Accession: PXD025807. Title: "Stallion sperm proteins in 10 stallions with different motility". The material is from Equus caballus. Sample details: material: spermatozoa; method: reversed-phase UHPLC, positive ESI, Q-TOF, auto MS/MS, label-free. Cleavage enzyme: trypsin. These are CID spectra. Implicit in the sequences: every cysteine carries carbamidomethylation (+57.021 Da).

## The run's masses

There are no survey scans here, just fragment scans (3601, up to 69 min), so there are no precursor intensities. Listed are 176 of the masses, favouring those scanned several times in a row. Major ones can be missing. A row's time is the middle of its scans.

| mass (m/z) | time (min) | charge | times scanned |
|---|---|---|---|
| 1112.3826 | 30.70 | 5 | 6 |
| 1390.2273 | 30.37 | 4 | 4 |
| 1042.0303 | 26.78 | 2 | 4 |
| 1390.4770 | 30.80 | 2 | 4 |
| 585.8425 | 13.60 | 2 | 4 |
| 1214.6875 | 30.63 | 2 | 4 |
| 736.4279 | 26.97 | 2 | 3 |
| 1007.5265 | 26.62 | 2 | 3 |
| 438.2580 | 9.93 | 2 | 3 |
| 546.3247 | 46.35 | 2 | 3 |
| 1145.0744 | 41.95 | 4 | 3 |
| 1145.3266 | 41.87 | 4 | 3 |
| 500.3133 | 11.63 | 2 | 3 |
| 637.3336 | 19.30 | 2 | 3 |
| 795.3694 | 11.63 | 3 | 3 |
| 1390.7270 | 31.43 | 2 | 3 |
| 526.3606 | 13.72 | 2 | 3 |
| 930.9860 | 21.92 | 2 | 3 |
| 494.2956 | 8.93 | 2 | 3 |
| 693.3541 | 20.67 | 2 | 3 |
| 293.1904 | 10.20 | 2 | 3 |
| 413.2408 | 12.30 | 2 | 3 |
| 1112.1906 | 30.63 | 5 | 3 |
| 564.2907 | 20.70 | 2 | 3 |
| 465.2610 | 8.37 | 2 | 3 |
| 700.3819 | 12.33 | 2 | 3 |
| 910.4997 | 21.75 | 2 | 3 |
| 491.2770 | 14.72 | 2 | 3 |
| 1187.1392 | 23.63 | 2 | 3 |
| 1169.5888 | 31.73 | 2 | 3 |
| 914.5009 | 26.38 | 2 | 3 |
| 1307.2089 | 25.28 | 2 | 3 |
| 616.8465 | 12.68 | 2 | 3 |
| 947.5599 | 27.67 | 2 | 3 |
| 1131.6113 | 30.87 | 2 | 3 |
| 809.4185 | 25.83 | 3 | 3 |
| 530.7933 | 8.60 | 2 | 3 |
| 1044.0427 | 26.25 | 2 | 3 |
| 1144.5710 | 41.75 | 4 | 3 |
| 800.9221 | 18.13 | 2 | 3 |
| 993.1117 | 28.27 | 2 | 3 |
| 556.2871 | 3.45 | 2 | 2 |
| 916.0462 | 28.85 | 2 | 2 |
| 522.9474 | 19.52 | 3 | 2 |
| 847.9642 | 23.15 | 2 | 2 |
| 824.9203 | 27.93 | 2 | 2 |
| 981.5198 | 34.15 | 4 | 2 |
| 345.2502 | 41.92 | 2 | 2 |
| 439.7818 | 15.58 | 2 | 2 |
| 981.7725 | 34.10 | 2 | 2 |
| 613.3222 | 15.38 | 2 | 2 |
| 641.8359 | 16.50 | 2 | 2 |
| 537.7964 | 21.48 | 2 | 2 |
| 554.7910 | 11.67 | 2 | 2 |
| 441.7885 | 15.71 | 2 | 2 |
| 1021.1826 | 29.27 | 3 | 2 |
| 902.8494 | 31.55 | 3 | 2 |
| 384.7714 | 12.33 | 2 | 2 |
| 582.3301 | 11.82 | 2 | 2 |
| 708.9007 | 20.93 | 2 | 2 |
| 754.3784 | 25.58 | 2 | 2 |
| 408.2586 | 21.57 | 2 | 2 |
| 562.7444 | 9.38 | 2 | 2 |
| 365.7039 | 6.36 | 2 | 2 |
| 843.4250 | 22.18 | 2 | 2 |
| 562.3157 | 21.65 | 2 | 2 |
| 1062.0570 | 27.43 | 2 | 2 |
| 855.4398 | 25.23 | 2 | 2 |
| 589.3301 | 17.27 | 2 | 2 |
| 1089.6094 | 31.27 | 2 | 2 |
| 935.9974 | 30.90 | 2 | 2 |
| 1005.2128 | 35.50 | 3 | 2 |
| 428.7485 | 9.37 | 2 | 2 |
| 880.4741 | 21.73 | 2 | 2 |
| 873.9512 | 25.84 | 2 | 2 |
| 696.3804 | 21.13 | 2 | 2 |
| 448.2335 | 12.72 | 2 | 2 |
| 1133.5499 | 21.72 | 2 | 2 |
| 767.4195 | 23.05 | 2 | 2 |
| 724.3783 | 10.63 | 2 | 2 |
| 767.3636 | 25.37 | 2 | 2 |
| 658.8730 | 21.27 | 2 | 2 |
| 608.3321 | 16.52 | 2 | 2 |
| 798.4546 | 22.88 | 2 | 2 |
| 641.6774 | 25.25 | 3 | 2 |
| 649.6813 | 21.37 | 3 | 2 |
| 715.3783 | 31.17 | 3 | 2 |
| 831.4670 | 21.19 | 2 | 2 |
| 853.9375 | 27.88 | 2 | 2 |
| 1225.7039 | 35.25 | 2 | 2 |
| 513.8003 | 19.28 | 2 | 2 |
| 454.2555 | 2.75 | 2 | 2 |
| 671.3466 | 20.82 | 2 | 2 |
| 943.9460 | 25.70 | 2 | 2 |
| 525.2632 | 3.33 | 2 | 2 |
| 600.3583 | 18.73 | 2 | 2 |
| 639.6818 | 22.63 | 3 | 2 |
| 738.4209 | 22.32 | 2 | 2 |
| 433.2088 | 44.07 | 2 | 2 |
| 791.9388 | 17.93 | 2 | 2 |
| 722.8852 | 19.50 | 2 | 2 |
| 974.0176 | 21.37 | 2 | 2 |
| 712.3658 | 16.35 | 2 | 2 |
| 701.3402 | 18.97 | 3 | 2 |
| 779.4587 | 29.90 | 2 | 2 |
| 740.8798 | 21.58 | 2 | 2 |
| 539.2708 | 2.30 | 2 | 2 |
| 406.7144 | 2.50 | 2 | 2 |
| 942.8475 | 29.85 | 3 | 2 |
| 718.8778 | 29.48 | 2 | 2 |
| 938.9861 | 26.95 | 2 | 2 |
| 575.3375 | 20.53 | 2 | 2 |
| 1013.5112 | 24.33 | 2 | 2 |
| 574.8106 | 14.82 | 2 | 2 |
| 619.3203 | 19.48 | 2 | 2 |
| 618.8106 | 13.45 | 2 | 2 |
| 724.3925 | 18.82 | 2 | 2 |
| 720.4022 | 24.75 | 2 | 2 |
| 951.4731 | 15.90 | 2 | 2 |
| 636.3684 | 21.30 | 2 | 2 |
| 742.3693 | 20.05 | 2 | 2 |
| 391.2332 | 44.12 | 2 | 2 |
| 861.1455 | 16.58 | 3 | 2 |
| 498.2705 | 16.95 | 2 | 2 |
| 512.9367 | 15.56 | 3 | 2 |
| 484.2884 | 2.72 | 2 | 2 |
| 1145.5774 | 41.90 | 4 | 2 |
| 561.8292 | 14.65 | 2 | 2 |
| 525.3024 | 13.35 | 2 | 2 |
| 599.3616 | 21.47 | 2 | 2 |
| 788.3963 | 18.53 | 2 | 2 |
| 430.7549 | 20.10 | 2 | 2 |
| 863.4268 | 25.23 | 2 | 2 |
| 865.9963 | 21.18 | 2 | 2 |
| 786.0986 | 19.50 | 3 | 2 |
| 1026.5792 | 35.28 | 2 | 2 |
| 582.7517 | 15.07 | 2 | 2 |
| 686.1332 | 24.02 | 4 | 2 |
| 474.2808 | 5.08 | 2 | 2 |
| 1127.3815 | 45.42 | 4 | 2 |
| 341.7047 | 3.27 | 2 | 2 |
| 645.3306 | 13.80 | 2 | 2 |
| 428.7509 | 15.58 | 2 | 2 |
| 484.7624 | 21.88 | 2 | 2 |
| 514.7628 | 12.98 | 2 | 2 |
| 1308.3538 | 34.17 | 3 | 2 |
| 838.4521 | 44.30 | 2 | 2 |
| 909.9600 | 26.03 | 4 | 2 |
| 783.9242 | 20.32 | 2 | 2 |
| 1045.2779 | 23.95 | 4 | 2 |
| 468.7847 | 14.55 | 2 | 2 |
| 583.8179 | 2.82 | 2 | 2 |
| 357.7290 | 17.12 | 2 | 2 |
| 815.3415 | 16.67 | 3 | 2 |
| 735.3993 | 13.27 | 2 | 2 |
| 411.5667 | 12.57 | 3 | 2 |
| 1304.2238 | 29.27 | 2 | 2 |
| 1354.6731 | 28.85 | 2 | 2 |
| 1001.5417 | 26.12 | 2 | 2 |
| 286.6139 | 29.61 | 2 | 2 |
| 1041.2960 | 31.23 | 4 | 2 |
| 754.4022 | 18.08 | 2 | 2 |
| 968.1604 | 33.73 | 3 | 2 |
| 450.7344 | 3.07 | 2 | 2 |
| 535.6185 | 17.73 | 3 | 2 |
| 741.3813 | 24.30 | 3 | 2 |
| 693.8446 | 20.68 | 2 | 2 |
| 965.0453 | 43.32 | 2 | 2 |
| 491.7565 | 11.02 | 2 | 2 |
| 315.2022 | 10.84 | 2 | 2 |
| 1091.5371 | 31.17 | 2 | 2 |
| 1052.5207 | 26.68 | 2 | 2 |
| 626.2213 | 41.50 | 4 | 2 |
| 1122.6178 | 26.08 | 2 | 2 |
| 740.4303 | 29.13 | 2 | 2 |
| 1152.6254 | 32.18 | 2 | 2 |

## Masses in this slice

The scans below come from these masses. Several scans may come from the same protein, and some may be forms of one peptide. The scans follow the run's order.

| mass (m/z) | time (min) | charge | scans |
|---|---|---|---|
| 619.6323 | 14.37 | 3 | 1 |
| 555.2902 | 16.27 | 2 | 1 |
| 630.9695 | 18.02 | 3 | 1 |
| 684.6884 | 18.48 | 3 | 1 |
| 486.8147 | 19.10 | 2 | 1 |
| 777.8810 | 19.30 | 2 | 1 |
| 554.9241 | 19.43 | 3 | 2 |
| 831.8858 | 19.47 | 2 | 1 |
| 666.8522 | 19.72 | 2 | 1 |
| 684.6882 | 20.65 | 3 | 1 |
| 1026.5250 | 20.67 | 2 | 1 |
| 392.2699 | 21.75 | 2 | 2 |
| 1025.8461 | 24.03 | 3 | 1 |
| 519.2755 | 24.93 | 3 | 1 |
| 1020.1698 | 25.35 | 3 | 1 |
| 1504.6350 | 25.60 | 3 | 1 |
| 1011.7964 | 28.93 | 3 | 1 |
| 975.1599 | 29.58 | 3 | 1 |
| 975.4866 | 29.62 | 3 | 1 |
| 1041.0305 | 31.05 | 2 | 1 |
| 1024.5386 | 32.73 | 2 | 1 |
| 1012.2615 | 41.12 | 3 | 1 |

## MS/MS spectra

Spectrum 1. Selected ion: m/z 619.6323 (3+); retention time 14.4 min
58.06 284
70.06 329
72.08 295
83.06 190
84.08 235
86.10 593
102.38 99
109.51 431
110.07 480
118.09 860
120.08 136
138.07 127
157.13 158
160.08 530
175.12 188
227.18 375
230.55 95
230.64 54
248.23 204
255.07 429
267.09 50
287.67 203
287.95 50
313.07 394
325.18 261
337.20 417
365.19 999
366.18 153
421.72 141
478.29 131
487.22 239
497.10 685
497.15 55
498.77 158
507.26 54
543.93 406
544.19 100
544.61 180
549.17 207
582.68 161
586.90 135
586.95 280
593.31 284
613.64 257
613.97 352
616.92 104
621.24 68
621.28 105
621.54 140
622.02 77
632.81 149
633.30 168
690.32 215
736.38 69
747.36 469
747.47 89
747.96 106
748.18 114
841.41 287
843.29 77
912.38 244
Likeliest peptide: VGAHLDTFPTEDDRQR, good, 90%
Protein: Cilia and flagella associated protein 77 (CFAP77, A0A5F5PX75)
Fragment annotation: 70.06 Imm-P, 72.08 Imm-V, 86.10 Imm-L/I, 120.08 Imm-F, 175.12 y1, 230.64 b5-H2O²⁺, 287.67 y4²⁺, 365.19 b4, 478.29 b5, 543.93 y13³⁺, 593.31 b6, 613.64 p-H2O³⁺, 613.97 p-NH3³⁺, 632.81 y10²⁺, 633.30 b12-H2O²⁺, 690.32 y11²⁺

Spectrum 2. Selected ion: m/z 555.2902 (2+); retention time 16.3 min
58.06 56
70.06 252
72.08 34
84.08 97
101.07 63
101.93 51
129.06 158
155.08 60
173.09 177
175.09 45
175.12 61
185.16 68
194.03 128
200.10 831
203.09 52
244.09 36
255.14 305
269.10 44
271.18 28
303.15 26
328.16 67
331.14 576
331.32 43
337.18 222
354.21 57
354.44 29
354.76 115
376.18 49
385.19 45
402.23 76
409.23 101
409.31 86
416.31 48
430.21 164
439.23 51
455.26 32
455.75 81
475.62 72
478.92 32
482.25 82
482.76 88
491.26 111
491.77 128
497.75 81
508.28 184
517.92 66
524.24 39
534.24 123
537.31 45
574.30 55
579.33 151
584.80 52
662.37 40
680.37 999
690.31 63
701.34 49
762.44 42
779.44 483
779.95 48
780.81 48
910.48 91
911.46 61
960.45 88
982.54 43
Likeliest peptide: GAAMVTAVAYR, firm, 99%
Protein: hexokinase (HK1, A0A5F5PLX4)
Fragment annotation: 72.08 Imm-V, 101.07 a2, 129.06 b2, 175.09 int AM-CO, 200.10 b3, 203.09 int AM, 303.15 a4, 331.14 b4, 430.21 b5, 455.75 y8²⁺, 482.25 y9-H2O²⁺, 482.76 y9-NH3²⁺, 491.26 y9²⁺, 508.28 y4, 579.33 y5, 662.37 y6-H2O, 680.37 y6, 779.44 y7, 910.48 y8

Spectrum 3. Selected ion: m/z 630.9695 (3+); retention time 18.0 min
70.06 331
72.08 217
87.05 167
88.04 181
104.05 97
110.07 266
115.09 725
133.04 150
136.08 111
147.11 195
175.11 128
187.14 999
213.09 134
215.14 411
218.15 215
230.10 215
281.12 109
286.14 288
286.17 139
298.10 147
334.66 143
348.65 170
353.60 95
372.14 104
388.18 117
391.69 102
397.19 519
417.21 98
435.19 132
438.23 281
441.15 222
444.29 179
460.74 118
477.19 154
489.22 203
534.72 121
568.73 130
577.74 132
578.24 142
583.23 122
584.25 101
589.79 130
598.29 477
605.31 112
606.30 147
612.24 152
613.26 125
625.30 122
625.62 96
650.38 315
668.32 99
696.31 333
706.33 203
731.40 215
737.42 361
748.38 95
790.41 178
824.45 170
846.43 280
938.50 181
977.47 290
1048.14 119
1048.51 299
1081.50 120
Likeliest peptide: DGIHCLPCNSSLVYGAK, firm, 99%
Protein: Zona pellucida binding protein (ZPBP, A0A3Q2GWC0)
Fragment annotation: 70.06 Imm-P, 72.08 Imm-V, 88.04 a1, 110.07 Imm-H, 133.04 Imm-C(cam), 136.08 Imm-Y, 147.11 y1, 218.15 y2, 286.14 b3, 298.10 int HC, 388.18 b7-H2O²⁺, 397.19 b7²⁺, 438.23 y4, 460.74 y9-H2O²⁺, 477.19 b8²⁺, 568.73 b10-H2O²⁺, 577.74 b10²⁺, 578.24 b10²⁺ iso1, 583.23 b5, 589.79 y11-NH3²⁺, 598.29 y11²⁺, 612.24 b11-H2O²⁺, 625.30 p-NH3³⁺, 650.38 y6, 668.32 a6, 696.31 b6, 737.42 y7, 824.45 y8, 938.50 y9, 1081.50 y10-NH3

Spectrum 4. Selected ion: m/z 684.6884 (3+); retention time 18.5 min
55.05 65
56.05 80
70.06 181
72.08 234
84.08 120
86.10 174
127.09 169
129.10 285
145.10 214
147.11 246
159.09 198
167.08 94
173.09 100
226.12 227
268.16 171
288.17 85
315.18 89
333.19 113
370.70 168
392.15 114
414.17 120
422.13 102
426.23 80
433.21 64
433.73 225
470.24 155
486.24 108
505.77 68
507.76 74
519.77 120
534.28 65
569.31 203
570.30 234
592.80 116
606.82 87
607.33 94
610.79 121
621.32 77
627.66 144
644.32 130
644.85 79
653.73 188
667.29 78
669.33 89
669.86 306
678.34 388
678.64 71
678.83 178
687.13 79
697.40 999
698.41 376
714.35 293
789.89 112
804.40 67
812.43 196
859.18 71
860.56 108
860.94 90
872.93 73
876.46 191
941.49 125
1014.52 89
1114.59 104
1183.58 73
Likeliest peptide: ATKFEHPQVTTDPPGLWK, firm, 99%
Protein: Transmembrane protein 89 (A0A9L0SYS4)
Fragment annotation: 70.06 Imm-P, 72.08 Imm-V, 84.08 Imm-K-NH3, 86.10 Imm-L/I, 145.10 a2, 147.11 y1, 159.09 Imm-W, 173.09 b2, 226.12 int PQ, 315.18 y2-H2O, 333.19 y2, 470.24 b8²⁺, 507.76 y9²⁺, 519.77 b9²⁺, 570.30 b10²⁺, 669.33 b12-H2O²⁺, 669.86 y12²⁺, 678.34 b12²⁺, 697.40 y6, 714.35 b6, 812.43 y7, 876.46 y15²⁺, 1014.52 y9

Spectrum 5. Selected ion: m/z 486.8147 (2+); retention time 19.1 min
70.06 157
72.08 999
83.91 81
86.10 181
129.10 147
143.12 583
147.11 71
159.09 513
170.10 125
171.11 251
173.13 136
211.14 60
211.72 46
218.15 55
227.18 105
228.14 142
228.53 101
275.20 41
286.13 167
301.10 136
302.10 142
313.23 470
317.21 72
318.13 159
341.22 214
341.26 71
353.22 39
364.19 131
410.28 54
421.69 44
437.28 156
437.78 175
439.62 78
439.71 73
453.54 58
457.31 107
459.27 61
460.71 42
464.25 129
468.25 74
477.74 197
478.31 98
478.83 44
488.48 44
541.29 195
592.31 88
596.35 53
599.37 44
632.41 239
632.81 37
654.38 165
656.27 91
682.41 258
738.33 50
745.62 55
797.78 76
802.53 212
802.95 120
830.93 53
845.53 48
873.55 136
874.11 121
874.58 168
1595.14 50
Likeliest peptide: VAGLPLFKK, good, 90%
Protein: Phosphoinositide phospholipase C (PLCZ1, A0A0B4KE72)
Fragment annotation: 70.06 Imm-P, 72.08 Imm-V, 86.10 Imm-L/I, 129.10 y1-H2O, 143.12 a2, 171.11 b2, 275.20 y2, 341.22 b4, 437.28 y8²⁺, 437.78 y8²⁺ iso1, 478.31 p-NH3²⁺, 632.41 y5, 802.53 y7, 873.55 y8

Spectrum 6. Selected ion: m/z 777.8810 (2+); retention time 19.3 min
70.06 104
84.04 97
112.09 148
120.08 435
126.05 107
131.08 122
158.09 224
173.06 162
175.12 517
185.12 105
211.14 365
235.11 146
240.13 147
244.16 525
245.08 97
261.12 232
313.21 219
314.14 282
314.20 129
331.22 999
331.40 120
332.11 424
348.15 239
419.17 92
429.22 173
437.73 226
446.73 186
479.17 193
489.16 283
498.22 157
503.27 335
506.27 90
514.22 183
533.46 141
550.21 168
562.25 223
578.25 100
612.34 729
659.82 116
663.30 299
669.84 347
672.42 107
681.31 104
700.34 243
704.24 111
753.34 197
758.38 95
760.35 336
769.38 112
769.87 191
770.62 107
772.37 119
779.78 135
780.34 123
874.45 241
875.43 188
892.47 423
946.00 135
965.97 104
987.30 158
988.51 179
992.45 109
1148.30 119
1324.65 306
Likeliest peptide: SEDFALPSYVDRR, firm, 99%
Protein: Cytochrome c oxidase subunit 4 isoform 1, mitochondrial (COX4I1, F6ZKC8)
Fragment annotation: 70.06 Imm-P, 84.04 Imm-E-H2O, 120.08 Imm-F, 158.09 y1-NH3, 175.12 y1, 211.14 int LP, 245.08 int ED, 313.21 y2-H2O, 314.20 y2-NH3, 331.22 y2, 332.11 b3, 429.22 y3-NH3, 437.73 y7-H2O²⁺, 446.73 y7²⁺, 479.17 b4, 503.27 y8²⁺, 550.21 b5, 562.25 int PSYVD, 612.34 y10²⁺, 663.30 b6, 669.84 y11²⁺, 760.35 b7, 874.45 y7-H2O, 875.43 y7-NH3, 892.47 y7, 988.51 y8-NH3

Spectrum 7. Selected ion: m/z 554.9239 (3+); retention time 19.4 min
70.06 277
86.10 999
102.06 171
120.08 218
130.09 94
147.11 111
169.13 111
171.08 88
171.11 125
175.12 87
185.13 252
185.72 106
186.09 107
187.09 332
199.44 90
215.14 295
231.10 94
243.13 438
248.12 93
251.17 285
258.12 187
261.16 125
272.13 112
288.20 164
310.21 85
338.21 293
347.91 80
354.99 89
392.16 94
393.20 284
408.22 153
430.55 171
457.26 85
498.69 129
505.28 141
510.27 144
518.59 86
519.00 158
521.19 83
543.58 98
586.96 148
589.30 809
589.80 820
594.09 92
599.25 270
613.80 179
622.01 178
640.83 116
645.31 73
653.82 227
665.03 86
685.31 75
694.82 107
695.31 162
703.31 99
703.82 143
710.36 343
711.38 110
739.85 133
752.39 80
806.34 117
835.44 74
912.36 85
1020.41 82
Likeliest peptide: AWQHMEEETLGFGK, good, 90%
Protein: Acrosin-binding protein (ACRBP, A0A9L0R2I4)
Fragment annotation: 86.10 Imm-L/I, 102.06 Imm-E, 120.08 Imm-F, 130.09 y1-NH3, 147.11 y1, 258.12 b2, 261.16 y5²⁺, 392.16 b6²⁺, 408.22 y4, 694.82 y12-NH3²⁺, 703.31 y12²⁺, 912.36 b7

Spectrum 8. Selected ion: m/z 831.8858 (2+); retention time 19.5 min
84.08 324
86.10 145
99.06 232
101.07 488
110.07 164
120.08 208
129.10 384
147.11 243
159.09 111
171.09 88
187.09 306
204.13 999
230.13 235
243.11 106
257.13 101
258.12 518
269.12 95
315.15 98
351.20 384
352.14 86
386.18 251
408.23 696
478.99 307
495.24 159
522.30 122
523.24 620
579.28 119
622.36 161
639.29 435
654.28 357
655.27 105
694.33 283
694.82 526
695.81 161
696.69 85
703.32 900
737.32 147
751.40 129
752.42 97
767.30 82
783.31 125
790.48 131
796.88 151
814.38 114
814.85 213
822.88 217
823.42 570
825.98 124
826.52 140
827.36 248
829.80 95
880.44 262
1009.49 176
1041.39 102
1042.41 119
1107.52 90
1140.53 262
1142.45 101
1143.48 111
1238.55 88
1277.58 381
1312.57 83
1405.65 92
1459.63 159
Same neutral mass as scan 7, in a different charge state and at about the same time. Recurring here: scan 7's b2, y1, y4 and y12²⁺.
Likeliest peptide: AWQHMEEETLGFGK, firm, 99%
Protein: Acrosin-binding protein (ACRBP, A0A9L0R2I4)
Fragment annotation: 84.08 Imm-K-NH3, 86.10 Imm-L/I, 101.07 Imm-Q, 110.07 Imm-H, 120.08 Imm-F, 129.10 y1-H2O, 147.11 y1, 159.09 Imm-W, 204.13 y2, 230.13 a2, 258.12 b2, 315.15 int WQ, 351.20 y3, 386.18 b3, 408.23 y4, 523.24 b4, 622.36 y6, 639.29 y11²⁺, 654.28 b5, 694.33 y12-H2O²⁺, 694.82 y12-NH3²⁺, 703.32 y12²⁺, 751.40 y7, 783.31 b6, 822.88 p-H2O²⁺, 880.44 y8, 1009.49 y9, 1041.39 b8, 1140.53 y10, 1142.45 b9, 1277.58 y11, 1312.57 b11, 1405.65 y12, 1459.63 b12

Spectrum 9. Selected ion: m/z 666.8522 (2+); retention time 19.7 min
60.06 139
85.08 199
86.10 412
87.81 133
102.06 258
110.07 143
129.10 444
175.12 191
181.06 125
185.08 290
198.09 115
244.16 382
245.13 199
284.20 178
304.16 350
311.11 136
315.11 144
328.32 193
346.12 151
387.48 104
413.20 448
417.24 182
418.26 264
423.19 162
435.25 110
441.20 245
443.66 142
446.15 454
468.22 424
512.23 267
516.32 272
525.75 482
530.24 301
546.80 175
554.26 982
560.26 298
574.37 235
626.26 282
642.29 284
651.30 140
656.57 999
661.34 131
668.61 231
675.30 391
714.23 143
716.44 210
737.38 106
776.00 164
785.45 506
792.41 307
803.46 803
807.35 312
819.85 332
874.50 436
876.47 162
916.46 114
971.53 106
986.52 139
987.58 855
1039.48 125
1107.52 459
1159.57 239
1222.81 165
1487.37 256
Likeliest peptide: ESEIASSLVLER, firm, 99%
Protein: Single-stranded DNA-binding protein (SSBP1, F6RJN1)
Fragment annotation: 86.10 Imm-L/I, 102.06 a1, 175.12 y1, 304.16 y2, 346.12 b3, 417.24 y3, 441.20 b4-H2O, 512.23 b5-H2O, 516.32 y4, 530.24 b5, 716.44 y6, 785.45 y7-H2O, 803.46 y7, 874.50 y8, 916.46 b9, 987.58 y9

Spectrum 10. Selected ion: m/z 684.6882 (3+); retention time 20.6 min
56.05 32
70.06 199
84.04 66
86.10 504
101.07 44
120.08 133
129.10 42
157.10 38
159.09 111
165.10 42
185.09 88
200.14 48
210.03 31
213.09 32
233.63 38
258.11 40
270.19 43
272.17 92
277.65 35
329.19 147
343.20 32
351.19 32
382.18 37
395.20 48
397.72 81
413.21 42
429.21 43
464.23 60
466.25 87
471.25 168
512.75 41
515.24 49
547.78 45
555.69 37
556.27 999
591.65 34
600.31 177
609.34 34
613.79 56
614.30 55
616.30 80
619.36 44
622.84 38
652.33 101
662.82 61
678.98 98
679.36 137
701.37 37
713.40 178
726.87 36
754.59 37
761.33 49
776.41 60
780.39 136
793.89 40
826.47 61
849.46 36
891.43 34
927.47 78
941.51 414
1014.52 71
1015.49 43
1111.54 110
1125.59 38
Likeliest peptide: LRNSELIDPSFQWHGPR, firm, 99%
Protein: Zona pellucida binding protein (ZPBP, A0A3Q2GWC0)
Fragment annotation: 70.06 Imm-P, 84.04 Imm-E-H2O, 86.10 Imm-L/I, 101.07 Imm-Q, 120.08 Imm-F, 157.10 int PS-CO, 159.09 Imm-W, 185.09 int PS, 213.09 int DP, 233.63 y4²⁺, 270.19 b2, 272.17 y2, 329.19 y3, 382.18 y6-NH3²⁺, 464.23 y7²⁺, 466.25 y4, 471.25 b8²⁺, 556.27 y9²⁺, 600.31 b5, 613.79 y10²⁺, 652.33 y5, 713.40 b6, 726.87 y12²⁺, 780.39 y6, 793.89 b13²⁺, 826.47 b7, 927.47 y7, 941.51 b8, 1111.54 y9, 1125.59 b10

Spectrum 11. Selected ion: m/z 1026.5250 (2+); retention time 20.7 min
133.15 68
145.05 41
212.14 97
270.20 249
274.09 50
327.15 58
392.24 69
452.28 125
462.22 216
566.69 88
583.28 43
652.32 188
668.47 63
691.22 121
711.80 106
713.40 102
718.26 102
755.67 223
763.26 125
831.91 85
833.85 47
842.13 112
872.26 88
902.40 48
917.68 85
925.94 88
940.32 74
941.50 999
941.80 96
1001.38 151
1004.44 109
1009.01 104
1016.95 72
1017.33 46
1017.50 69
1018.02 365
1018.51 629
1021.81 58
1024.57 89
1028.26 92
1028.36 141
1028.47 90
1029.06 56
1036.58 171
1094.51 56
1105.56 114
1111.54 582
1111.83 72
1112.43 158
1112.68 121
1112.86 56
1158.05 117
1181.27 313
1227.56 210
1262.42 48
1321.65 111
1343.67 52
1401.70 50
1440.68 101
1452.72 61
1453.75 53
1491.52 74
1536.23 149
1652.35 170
Same neutral mass as scan 10, at another charge and at about the same time. Recurring here: scan 10's b6, b8, y5 and y9.
Likeliest peptide: LRNSELIDPSFQWHGPR, good, 90%
Protein: Zona pellucida binding protein (ZPBP, A0A3Q2GWC0)
Fragment annotation: 583.28 b5-NH3, 652.32 y5, 713.40 b6, 941.50 b8, 1017.50 p-H2O²⁺, 1018.02 p-NH3²⁺, 1094.51 y9-NH3, 1111.54 y9, 1321.65 y11-H2O, 1452.72 y12

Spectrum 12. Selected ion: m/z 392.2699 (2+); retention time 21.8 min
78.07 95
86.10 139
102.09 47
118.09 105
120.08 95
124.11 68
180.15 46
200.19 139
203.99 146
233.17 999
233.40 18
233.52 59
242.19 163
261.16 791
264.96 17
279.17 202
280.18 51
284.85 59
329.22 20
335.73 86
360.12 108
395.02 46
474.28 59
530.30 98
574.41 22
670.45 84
Likeliest peptide: no confident match

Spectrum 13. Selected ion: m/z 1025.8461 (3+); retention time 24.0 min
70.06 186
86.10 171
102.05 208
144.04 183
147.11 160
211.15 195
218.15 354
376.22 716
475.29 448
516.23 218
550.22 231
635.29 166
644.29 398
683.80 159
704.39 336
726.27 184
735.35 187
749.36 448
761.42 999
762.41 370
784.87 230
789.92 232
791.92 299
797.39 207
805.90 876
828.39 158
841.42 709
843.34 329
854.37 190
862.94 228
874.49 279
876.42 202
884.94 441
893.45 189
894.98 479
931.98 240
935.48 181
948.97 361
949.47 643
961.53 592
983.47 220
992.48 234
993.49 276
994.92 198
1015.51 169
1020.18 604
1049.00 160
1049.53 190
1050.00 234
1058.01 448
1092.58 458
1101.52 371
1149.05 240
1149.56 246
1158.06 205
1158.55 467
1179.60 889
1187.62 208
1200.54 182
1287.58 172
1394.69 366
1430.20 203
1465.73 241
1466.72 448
Likeliest peptide: CDNSHKTPFISPLLASQSMSIGTQVGTAK, firm, 99%
Protein: Acrosin-binding protein (ACRBP, A0A9L0R2I4)
Fragment annotation: 70.06 Imm-P, 86.10 Imm-L/I, 147.11 y1, 218.15 y2, 376.22 y4, 475.29 y5, 635.29 b11-H2O²⁺, 644.29 b11²⁺, 704.39 y7, 749.36 b13²⁺, 761.42 y8, 789.92 y16²⁺, 797.39 b14-NH3²⁺, 805.90 b14²⁺, 841.42 b15²⁺, 843.34 b7, 874.49 y9, 876.42 b16-NH3²⁺, 884.94 b16²⁺, 894.98 y18²⁺, 948.97 b17²⁺, 949.47 b17²⁺ iso1, 961.53 y10, 983.47 b18-H2O²⁺, 992.48 b18²⁺, 1020.18 p-NH3³⁺, 1049.00 b19-H2O²⁺, 1058.01 b19²⁺, 1092.58 y11, 1101.52 b20²⁺, 1149.05 b21-H2O²⁺, 1149.56 b21-NH3²⁺, 1158.06 b21²⁺, 1179.60 y12, 1200.54 b10, 1287.58 b11, 1394.69 y14, 1465.73 y15

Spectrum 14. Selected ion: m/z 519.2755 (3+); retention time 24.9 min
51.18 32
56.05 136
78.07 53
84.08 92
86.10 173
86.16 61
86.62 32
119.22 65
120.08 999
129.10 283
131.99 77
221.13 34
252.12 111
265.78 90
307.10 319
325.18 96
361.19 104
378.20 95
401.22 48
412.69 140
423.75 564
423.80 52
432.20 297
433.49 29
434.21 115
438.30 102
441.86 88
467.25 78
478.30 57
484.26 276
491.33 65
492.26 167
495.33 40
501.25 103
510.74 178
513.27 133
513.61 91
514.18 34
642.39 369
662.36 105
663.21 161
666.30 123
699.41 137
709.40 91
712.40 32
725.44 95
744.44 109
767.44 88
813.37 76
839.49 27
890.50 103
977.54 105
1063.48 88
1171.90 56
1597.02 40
Likeliest peptide: KLPVGFTFSFPCR, firm, 99%
Protein: hexokinase (HK1, A0A5F5PLX4)
Fragment annotation: 84.08 Imm-K-NH3, 86.10 Imm-L/I, 120.08 Imm-F, 401.22 int PVGF, 432.20 y3, 438.30 b4, 478.30 b5-NH3, 495.33 b5, 513.27 p-H2O³⁺, 642.39 b6, 666.30 y5, 725.44 b7-H2O, 813.37 y6, 890.50 b8, 977.54 b9

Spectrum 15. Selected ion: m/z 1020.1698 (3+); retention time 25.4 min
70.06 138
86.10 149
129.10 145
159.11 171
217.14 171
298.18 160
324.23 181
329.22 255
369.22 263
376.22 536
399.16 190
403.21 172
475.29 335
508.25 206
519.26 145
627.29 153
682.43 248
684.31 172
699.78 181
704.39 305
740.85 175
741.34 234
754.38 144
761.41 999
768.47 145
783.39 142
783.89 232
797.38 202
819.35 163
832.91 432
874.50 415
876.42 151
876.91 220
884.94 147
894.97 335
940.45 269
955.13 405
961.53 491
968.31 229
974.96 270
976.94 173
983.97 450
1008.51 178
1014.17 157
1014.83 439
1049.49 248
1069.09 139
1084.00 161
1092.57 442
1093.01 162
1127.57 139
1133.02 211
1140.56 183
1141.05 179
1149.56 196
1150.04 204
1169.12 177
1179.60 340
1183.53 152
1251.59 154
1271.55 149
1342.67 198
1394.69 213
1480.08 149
Compared with scan 13, the neutral mass is about 17.03 Da lighter. Recurring here: scan 13's y7, y8, y9, y10, y11, y12, y14 and y18²⁺. Shifted by that mass, divided by the ion's charge: that scan's b10 to 1183.53, b13²⁺ to 740.85, b14²⁺ to 797.38, b15²⁺ to 832.91, b16²⁺ to 876.42.
Likeliest peptide: CDN[Ammonia-loss]SHKTPFISPLLASQSMSIGTQVGTAK, fair, 65%
Protein: Acrosin-binding protein (ACRBP, A0A9L0R2I4), if the peptide is right
Fragment annotation: 70.06 Imm-P, 86.10 Imm-L/I, 129.10 y1-H2O, 298.18 int ISP, 324.23 int PLL, 376.22 y4, 475.29 y5, 684.31 b12²⁺, 704.39 y7, 740.85 b13²⁺, 761.41 y8, 797.38 b14²⁺, 832.91 b15²⁺, 874.50 y9, 876.42 b16²⁺, 876.91 b16²⁺ iso1, 894.97 y18²⁺, 940.45 b17²⁺, 961.53 y10, 974.96 b18-H2O²⁺, 983.97 b18²⁺, 1014.17 p-H2O³⁺, 1049.49 b19²⁺, 1084.00 b20-H2O²⁺, 1092.57 y11, 1093.01 b20²⁺, 1140.56 b21-H2O²⁺, 1141.05 b21-NH3²⁺, 1149.56 b21²⁺, 1179.60 y12, 1183.53 b10, 1394.69 y14

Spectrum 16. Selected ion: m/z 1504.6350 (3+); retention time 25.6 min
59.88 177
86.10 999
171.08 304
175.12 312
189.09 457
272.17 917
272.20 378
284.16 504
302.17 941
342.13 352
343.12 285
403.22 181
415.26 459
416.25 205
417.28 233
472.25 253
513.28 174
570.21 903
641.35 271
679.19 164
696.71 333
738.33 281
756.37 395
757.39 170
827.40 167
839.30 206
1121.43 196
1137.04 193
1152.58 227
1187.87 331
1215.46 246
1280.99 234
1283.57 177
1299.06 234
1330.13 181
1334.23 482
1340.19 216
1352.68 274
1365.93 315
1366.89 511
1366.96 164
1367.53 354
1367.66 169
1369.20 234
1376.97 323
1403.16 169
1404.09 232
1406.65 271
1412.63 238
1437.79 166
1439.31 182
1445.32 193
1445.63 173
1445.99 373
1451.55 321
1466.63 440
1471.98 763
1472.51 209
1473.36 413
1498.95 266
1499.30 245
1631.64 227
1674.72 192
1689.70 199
Likeliest peptide: unassigned

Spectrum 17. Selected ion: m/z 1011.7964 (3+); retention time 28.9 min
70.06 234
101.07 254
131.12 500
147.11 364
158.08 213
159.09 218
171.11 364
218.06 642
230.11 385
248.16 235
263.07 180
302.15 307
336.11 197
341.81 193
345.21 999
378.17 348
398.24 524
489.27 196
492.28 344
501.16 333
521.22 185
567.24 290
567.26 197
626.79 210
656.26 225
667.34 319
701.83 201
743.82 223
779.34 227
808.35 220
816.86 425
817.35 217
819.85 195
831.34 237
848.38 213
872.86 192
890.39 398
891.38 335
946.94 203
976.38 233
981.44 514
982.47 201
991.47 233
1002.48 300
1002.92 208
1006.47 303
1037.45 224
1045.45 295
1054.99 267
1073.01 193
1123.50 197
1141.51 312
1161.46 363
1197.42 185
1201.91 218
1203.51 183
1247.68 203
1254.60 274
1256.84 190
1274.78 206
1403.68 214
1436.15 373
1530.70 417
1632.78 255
Likeliest peptide: GCEDNRVSGWLQTEFLSFQDGDFPTK, good, 90%
Protein: Acrosin-binding protein (ACRBP, A0A9L0R2I4)
Fragment annotation: 70.06 Imm-P, 147.11 y1, 159.09 Imm-W, 218.06 b2, 248.16 y2, 345.21 y3, 492.28 y4, 743.82 b13-NH3²⁺, 808.35 b14-NH3²⁺, 816.86 b14²⁺, 831.34 b7, 890.39 b15²⁺, 946.94 b16²⁺, 981.44 b17-H2O²⁺, 1037.45 y9-NH3, 1054.99 b18-H2O²⁺, 1123.50 y10-H2O, 1141.51 y10, 1161.46 b10, 1254.60 y11, 1530.70 y13

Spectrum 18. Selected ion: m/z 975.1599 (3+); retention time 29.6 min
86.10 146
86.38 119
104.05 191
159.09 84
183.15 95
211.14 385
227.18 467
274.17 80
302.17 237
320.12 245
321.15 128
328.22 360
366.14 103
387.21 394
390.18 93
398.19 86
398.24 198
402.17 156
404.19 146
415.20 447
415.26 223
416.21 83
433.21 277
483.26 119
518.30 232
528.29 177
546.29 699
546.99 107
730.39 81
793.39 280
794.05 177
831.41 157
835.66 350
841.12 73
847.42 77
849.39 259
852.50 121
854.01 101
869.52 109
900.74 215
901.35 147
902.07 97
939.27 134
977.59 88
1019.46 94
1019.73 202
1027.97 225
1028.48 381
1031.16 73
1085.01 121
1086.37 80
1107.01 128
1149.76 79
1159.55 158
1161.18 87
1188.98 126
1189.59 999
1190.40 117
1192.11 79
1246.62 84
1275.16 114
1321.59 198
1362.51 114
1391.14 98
Likeliest peptide: MSTLLPLLPNSCPLDVSHAICSIGDGR, tentative, 60%
Protein: BTB domain-containing protein (LOC100066986, F7A6Z7), if the peptide is right
Fragment annotation: 86.10 Imm-L/I, 104.05 Imm-M, 302.17 int STL, 320.12 b3, 328.22 int TLL, 404.19 y4, 415.20 b4-H2O, 415.26 int STLL, 433.21 b4, 528.29 b5-H2O, 546.29 b5, 869.52 b8, 1019.46 y19-NH3²⁺, 1027.97 y19²⁺, 1189.59 y22²⁺

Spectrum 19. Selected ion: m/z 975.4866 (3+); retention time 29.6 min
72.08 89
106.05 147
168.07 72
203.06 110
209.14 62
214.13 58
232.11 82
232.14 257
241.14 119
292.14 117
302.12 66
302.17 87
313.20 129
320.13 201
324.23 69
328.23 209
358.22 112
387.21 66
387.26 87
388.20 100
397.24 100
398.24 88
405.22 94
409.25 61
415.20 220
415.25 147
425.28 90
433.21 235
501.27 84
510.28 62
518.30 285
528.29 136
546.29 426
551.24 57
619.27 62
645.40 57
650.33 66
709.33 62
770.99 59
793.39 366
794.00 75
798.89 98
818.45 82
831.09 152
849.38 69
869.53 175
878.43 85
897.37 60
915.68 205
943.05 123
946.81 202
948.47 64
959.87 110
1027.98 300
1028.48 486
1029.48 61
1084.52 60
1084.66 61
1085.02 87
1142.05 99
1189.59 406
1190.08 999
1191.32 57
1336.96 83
Likeliest peptide: MSTLLPLLPNSCPLDVSHAICSIGDGR as its M+1 isotope, fair, 80%; or MSTLLPLLPN[Deamidated]SCPLDVSHAICSIGDGR, speculative, 10%
Protein: BTB domain-containing protein (LOC100066986, F7A6Z7)
Fragment annotation for the first candidate: 72.08 Imm-V, 232.14 y2, 292.14 a3, 302.12 b3-H2O, 302.17 int STL, 320.13 b3, 324.23 int LLP, 328.23 int TLL, 405.22 a4, 415.20 b4-H2O, 425.28 int TLLP, 433.21 b4, 518.30 a5, 528.29 b5-H2O, 546.29 b5, 798.89 y15²⁺, 869.53 b8, 948.47 y9, 1027.98 y19²⁺, 1028.48 y19²⁺ iso1, 1084.52 y20²⁺, 1085.02 y20²⁺ iso1, 1189.59 y22²⁺, 1190.08 y22²⁺ iso1

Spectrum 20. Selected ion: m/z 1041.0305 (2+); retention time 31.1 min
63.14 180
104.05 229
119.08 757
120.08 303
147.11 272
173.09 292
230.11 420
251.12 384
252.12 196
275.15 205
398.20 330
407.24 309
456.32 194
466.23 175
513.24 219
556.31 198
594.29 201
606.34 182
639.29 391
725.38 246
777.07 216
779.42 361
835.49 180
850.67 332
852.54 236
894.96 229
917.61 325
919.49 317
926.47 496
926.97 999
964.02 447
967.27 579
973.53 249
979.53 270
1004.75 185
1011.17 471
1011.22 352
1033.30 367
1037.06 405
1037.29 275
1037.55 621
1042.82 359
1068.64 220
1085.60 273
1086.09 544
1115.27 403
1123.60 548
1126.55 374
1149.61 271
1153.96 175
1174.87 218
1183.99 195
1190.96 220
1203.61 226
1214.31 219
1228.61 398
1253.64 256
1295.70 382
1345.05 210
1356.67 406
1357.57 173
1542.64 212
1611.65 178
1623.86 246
Likeliest peptide: TQPADVLQWSAGYFSALAR, good, 90%
Protein: Ropporin-1-like protein (ROPN1L, F6ZXW0)
Fragment annotation: 120.08 Imm-F, 230.11 b2, 398.20 b4, 594.29 b6-H2O, 725.38 b7, 926.47 y17²⁺, 926.97 y17²⁺ iso1, 1126.55 b10, 1228.61 y11, 1356.67 y12

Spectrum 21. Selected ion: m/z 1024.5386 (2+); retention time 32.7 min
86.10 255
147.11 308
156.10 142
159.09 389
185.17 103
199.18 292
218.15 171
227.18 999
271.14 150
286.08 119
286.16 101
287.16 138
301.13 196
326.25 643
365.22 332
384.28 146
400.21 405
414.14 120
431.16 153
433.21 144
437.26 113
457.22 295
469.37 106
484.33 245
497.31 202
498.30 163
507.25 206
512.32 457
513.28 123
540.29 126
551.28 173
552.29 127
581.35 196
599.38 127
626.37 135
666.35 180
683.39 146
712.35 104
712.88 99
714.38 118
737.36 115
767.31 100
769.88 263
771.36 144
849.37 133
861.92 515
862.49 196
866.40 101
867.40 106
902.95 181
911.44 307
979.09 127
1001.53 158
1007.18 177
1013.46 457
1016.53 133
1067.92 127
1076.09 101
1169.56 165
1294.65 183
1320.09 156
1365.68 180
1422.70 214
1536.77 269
Likeliest peptide: LIVWNGPVGVFEWDAFAK, firm, 99%
Protein: Phosphoglycerate kinase 2 (PGK2, Q8MIF7)
Fragment annotation: 86.10 Imm-L/I, 147.11 y1, 159.09 Imm-W, 199.18 a2, 218.15 y2, 227.18 b2, 326.25 b3, 365.22 y3, 431.16 int EWD, 457.22 int VWNG, 484.33 a4, 512.32 b4, 513.28 int IVWN, 551.28 y5, 626.37 b5, 666.35 b6-NH3, 683.39 b6, 737.36 y6, 849.37 y7-NH3, 861.92 y15²⁺, 862.49 b8-NH3, 866.40 y7, 867.40 y7 iso1, 902.95 y16-NH3²⁺, 911.44 y16²⁺, 1013.46 y8, 1169.56 y10, 1365.68 y12, 1422.70 y13, 1536.77 y14

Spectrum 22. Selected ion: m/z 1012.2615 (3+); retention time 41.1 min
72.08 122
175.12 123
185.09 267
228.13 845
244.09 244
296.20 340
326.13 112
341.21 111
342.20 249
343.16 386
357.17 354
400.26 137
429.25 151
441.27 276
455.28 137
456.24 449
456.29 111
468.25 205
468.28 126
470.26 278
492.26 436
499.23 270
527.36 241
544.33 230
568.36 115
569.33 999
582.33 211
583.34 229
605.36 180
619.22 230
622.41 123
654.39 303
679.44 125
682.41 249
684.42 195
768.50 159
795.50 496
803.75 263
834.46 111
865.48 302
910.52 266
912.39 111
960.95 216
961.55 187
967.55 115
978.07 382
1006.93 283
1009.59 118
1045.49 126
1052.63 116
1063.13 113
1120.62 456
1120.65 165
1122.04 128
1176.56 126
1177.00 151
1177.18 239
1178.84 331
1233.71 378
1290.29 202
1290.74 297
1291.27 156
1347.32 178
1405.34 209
Likeliest peptide: VQDLLLLDVAPLSLGLETAGGVMTVLIKR, good, 90%
Protein: Heat shock 70 kDa protein 1-like (HSPA1L, F7D7T6)
Fragment annotation: 72.08 Imm-V, 175.12 y1, 228.13 b2, 326.13 b3-NH3, 342.20 int DLL, 343.16 b3, 441.27 int LLDV, 456.24 b4, 468.28 int PLSLG, 470.26 int QDLL, 569.33 b5, 682.41 b6, 795.50 b7, 910.52 b8, 978.07 y19²⁺, 1009.59 b9, 1063.13 y21²⁺, 1120.65 y22²⁺, 1177.18 y23²⁺, 1233.71 y24²⁺, 1290.29 y25²⁺

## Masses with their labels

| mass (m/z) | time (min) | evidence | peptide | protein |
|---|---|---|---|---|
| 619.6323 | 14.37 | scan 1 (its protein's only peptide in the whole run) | VGAHLDTFPTEDDRQR | CFAP77 (rests on one peptide) |
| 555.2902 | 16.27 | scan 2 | GAAMVTAVAYR | HK1 |
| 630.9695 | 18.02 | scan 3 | DGIHCLPCNSSLVYGAK | ZPBP |
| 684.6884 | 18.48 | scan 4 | ATKFEHPQVTTDPPGLWK | Transmembrane protein 89 (A0A9L0SYS4) |
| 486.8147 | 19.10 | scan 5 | VAGLPLFKK | PLCZ1 |
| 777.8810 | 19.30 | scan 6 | SEDFALPSYVDRR | COX4I1 |
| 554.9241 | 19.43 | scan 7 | AWQHMEEETLGFGK | ACRBP |
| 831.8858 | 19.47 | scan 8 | AWQHMEEETLGFGK | ACRBP |
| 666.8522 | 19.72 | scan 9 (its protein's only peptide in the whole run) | ESEIASSLVLER | SSBP1 (rests on one peptide) |
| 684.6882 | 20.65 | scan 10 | LRNSELIDPSFQWHGPR | ZPBP |
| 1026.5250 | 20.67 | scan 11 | LRNSELIDPSFQWHGPR | ZPBP |
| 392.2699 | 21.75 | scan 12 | unknown | - |
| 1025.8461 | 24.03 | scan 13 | CDNSHKTPFISPLLASQSMSIGTQVGTAK | ACRBP |
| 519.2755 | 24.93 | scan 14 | KLPVGFTFSFPCR | HK1 |
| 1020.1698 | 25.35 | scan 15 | CDN[Ammonia-loss]SHKTPFISPLLASQSMSIGTQVGTAK (uncertain) | ACRBP, if the peptide is right |
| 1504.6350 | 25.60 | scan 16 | unknown | - |
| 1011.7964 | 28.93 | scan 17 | GCEDNRVSGWLQTEFLSFQDGDFPTK | ACRBP |
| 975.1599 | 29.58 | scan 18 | MSTLLPLLPNSCPLDVSHAICSIGDGR (uncertain) | BTB domain-containing protein (F7A6Z7), if the peptide is right |
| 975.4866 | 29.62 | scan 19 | MSTLLPLLPNSCPLDVSHAICSIGDGR as its M+1 isotope (uncertain) | BTB domain-containing protein (F7A6Z7) |
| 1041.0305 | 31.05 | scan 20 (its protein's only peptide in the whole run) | TQPADVLQWSAGYFSALAR | ROPN1L (rests on one peptide) |
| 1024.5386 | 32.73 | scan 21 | LIVWNGPVGVFEWDAFAK | PGK2 |
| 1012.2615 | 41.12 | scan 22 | VQDLLLLDVAPLSLGLETAGGVMTVLIKR | HSPA1L |

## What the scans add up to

- Scans 2 and 14: 2 peptides of hexokinase (HK1, A0A5F5PLX4). These scans cover residues 168-180 and 473-483 of its 936 residues.
- Scans 3, 10 and 11: 2 peptides of Zona pellucida binding protein (ZPBP, A0A3Q2GWC0). These scans cover residues 223-239 and 464-480 of its 497 residues.
- Scans 7, 8, 13 and 17: 3 peptides of Acrosin-binding protein (ACRBP, A0A9L0R2I4). These scans cover residues 478-491, 529-557 and 583-608 of its 676 residues. Scan 15 may belong here too.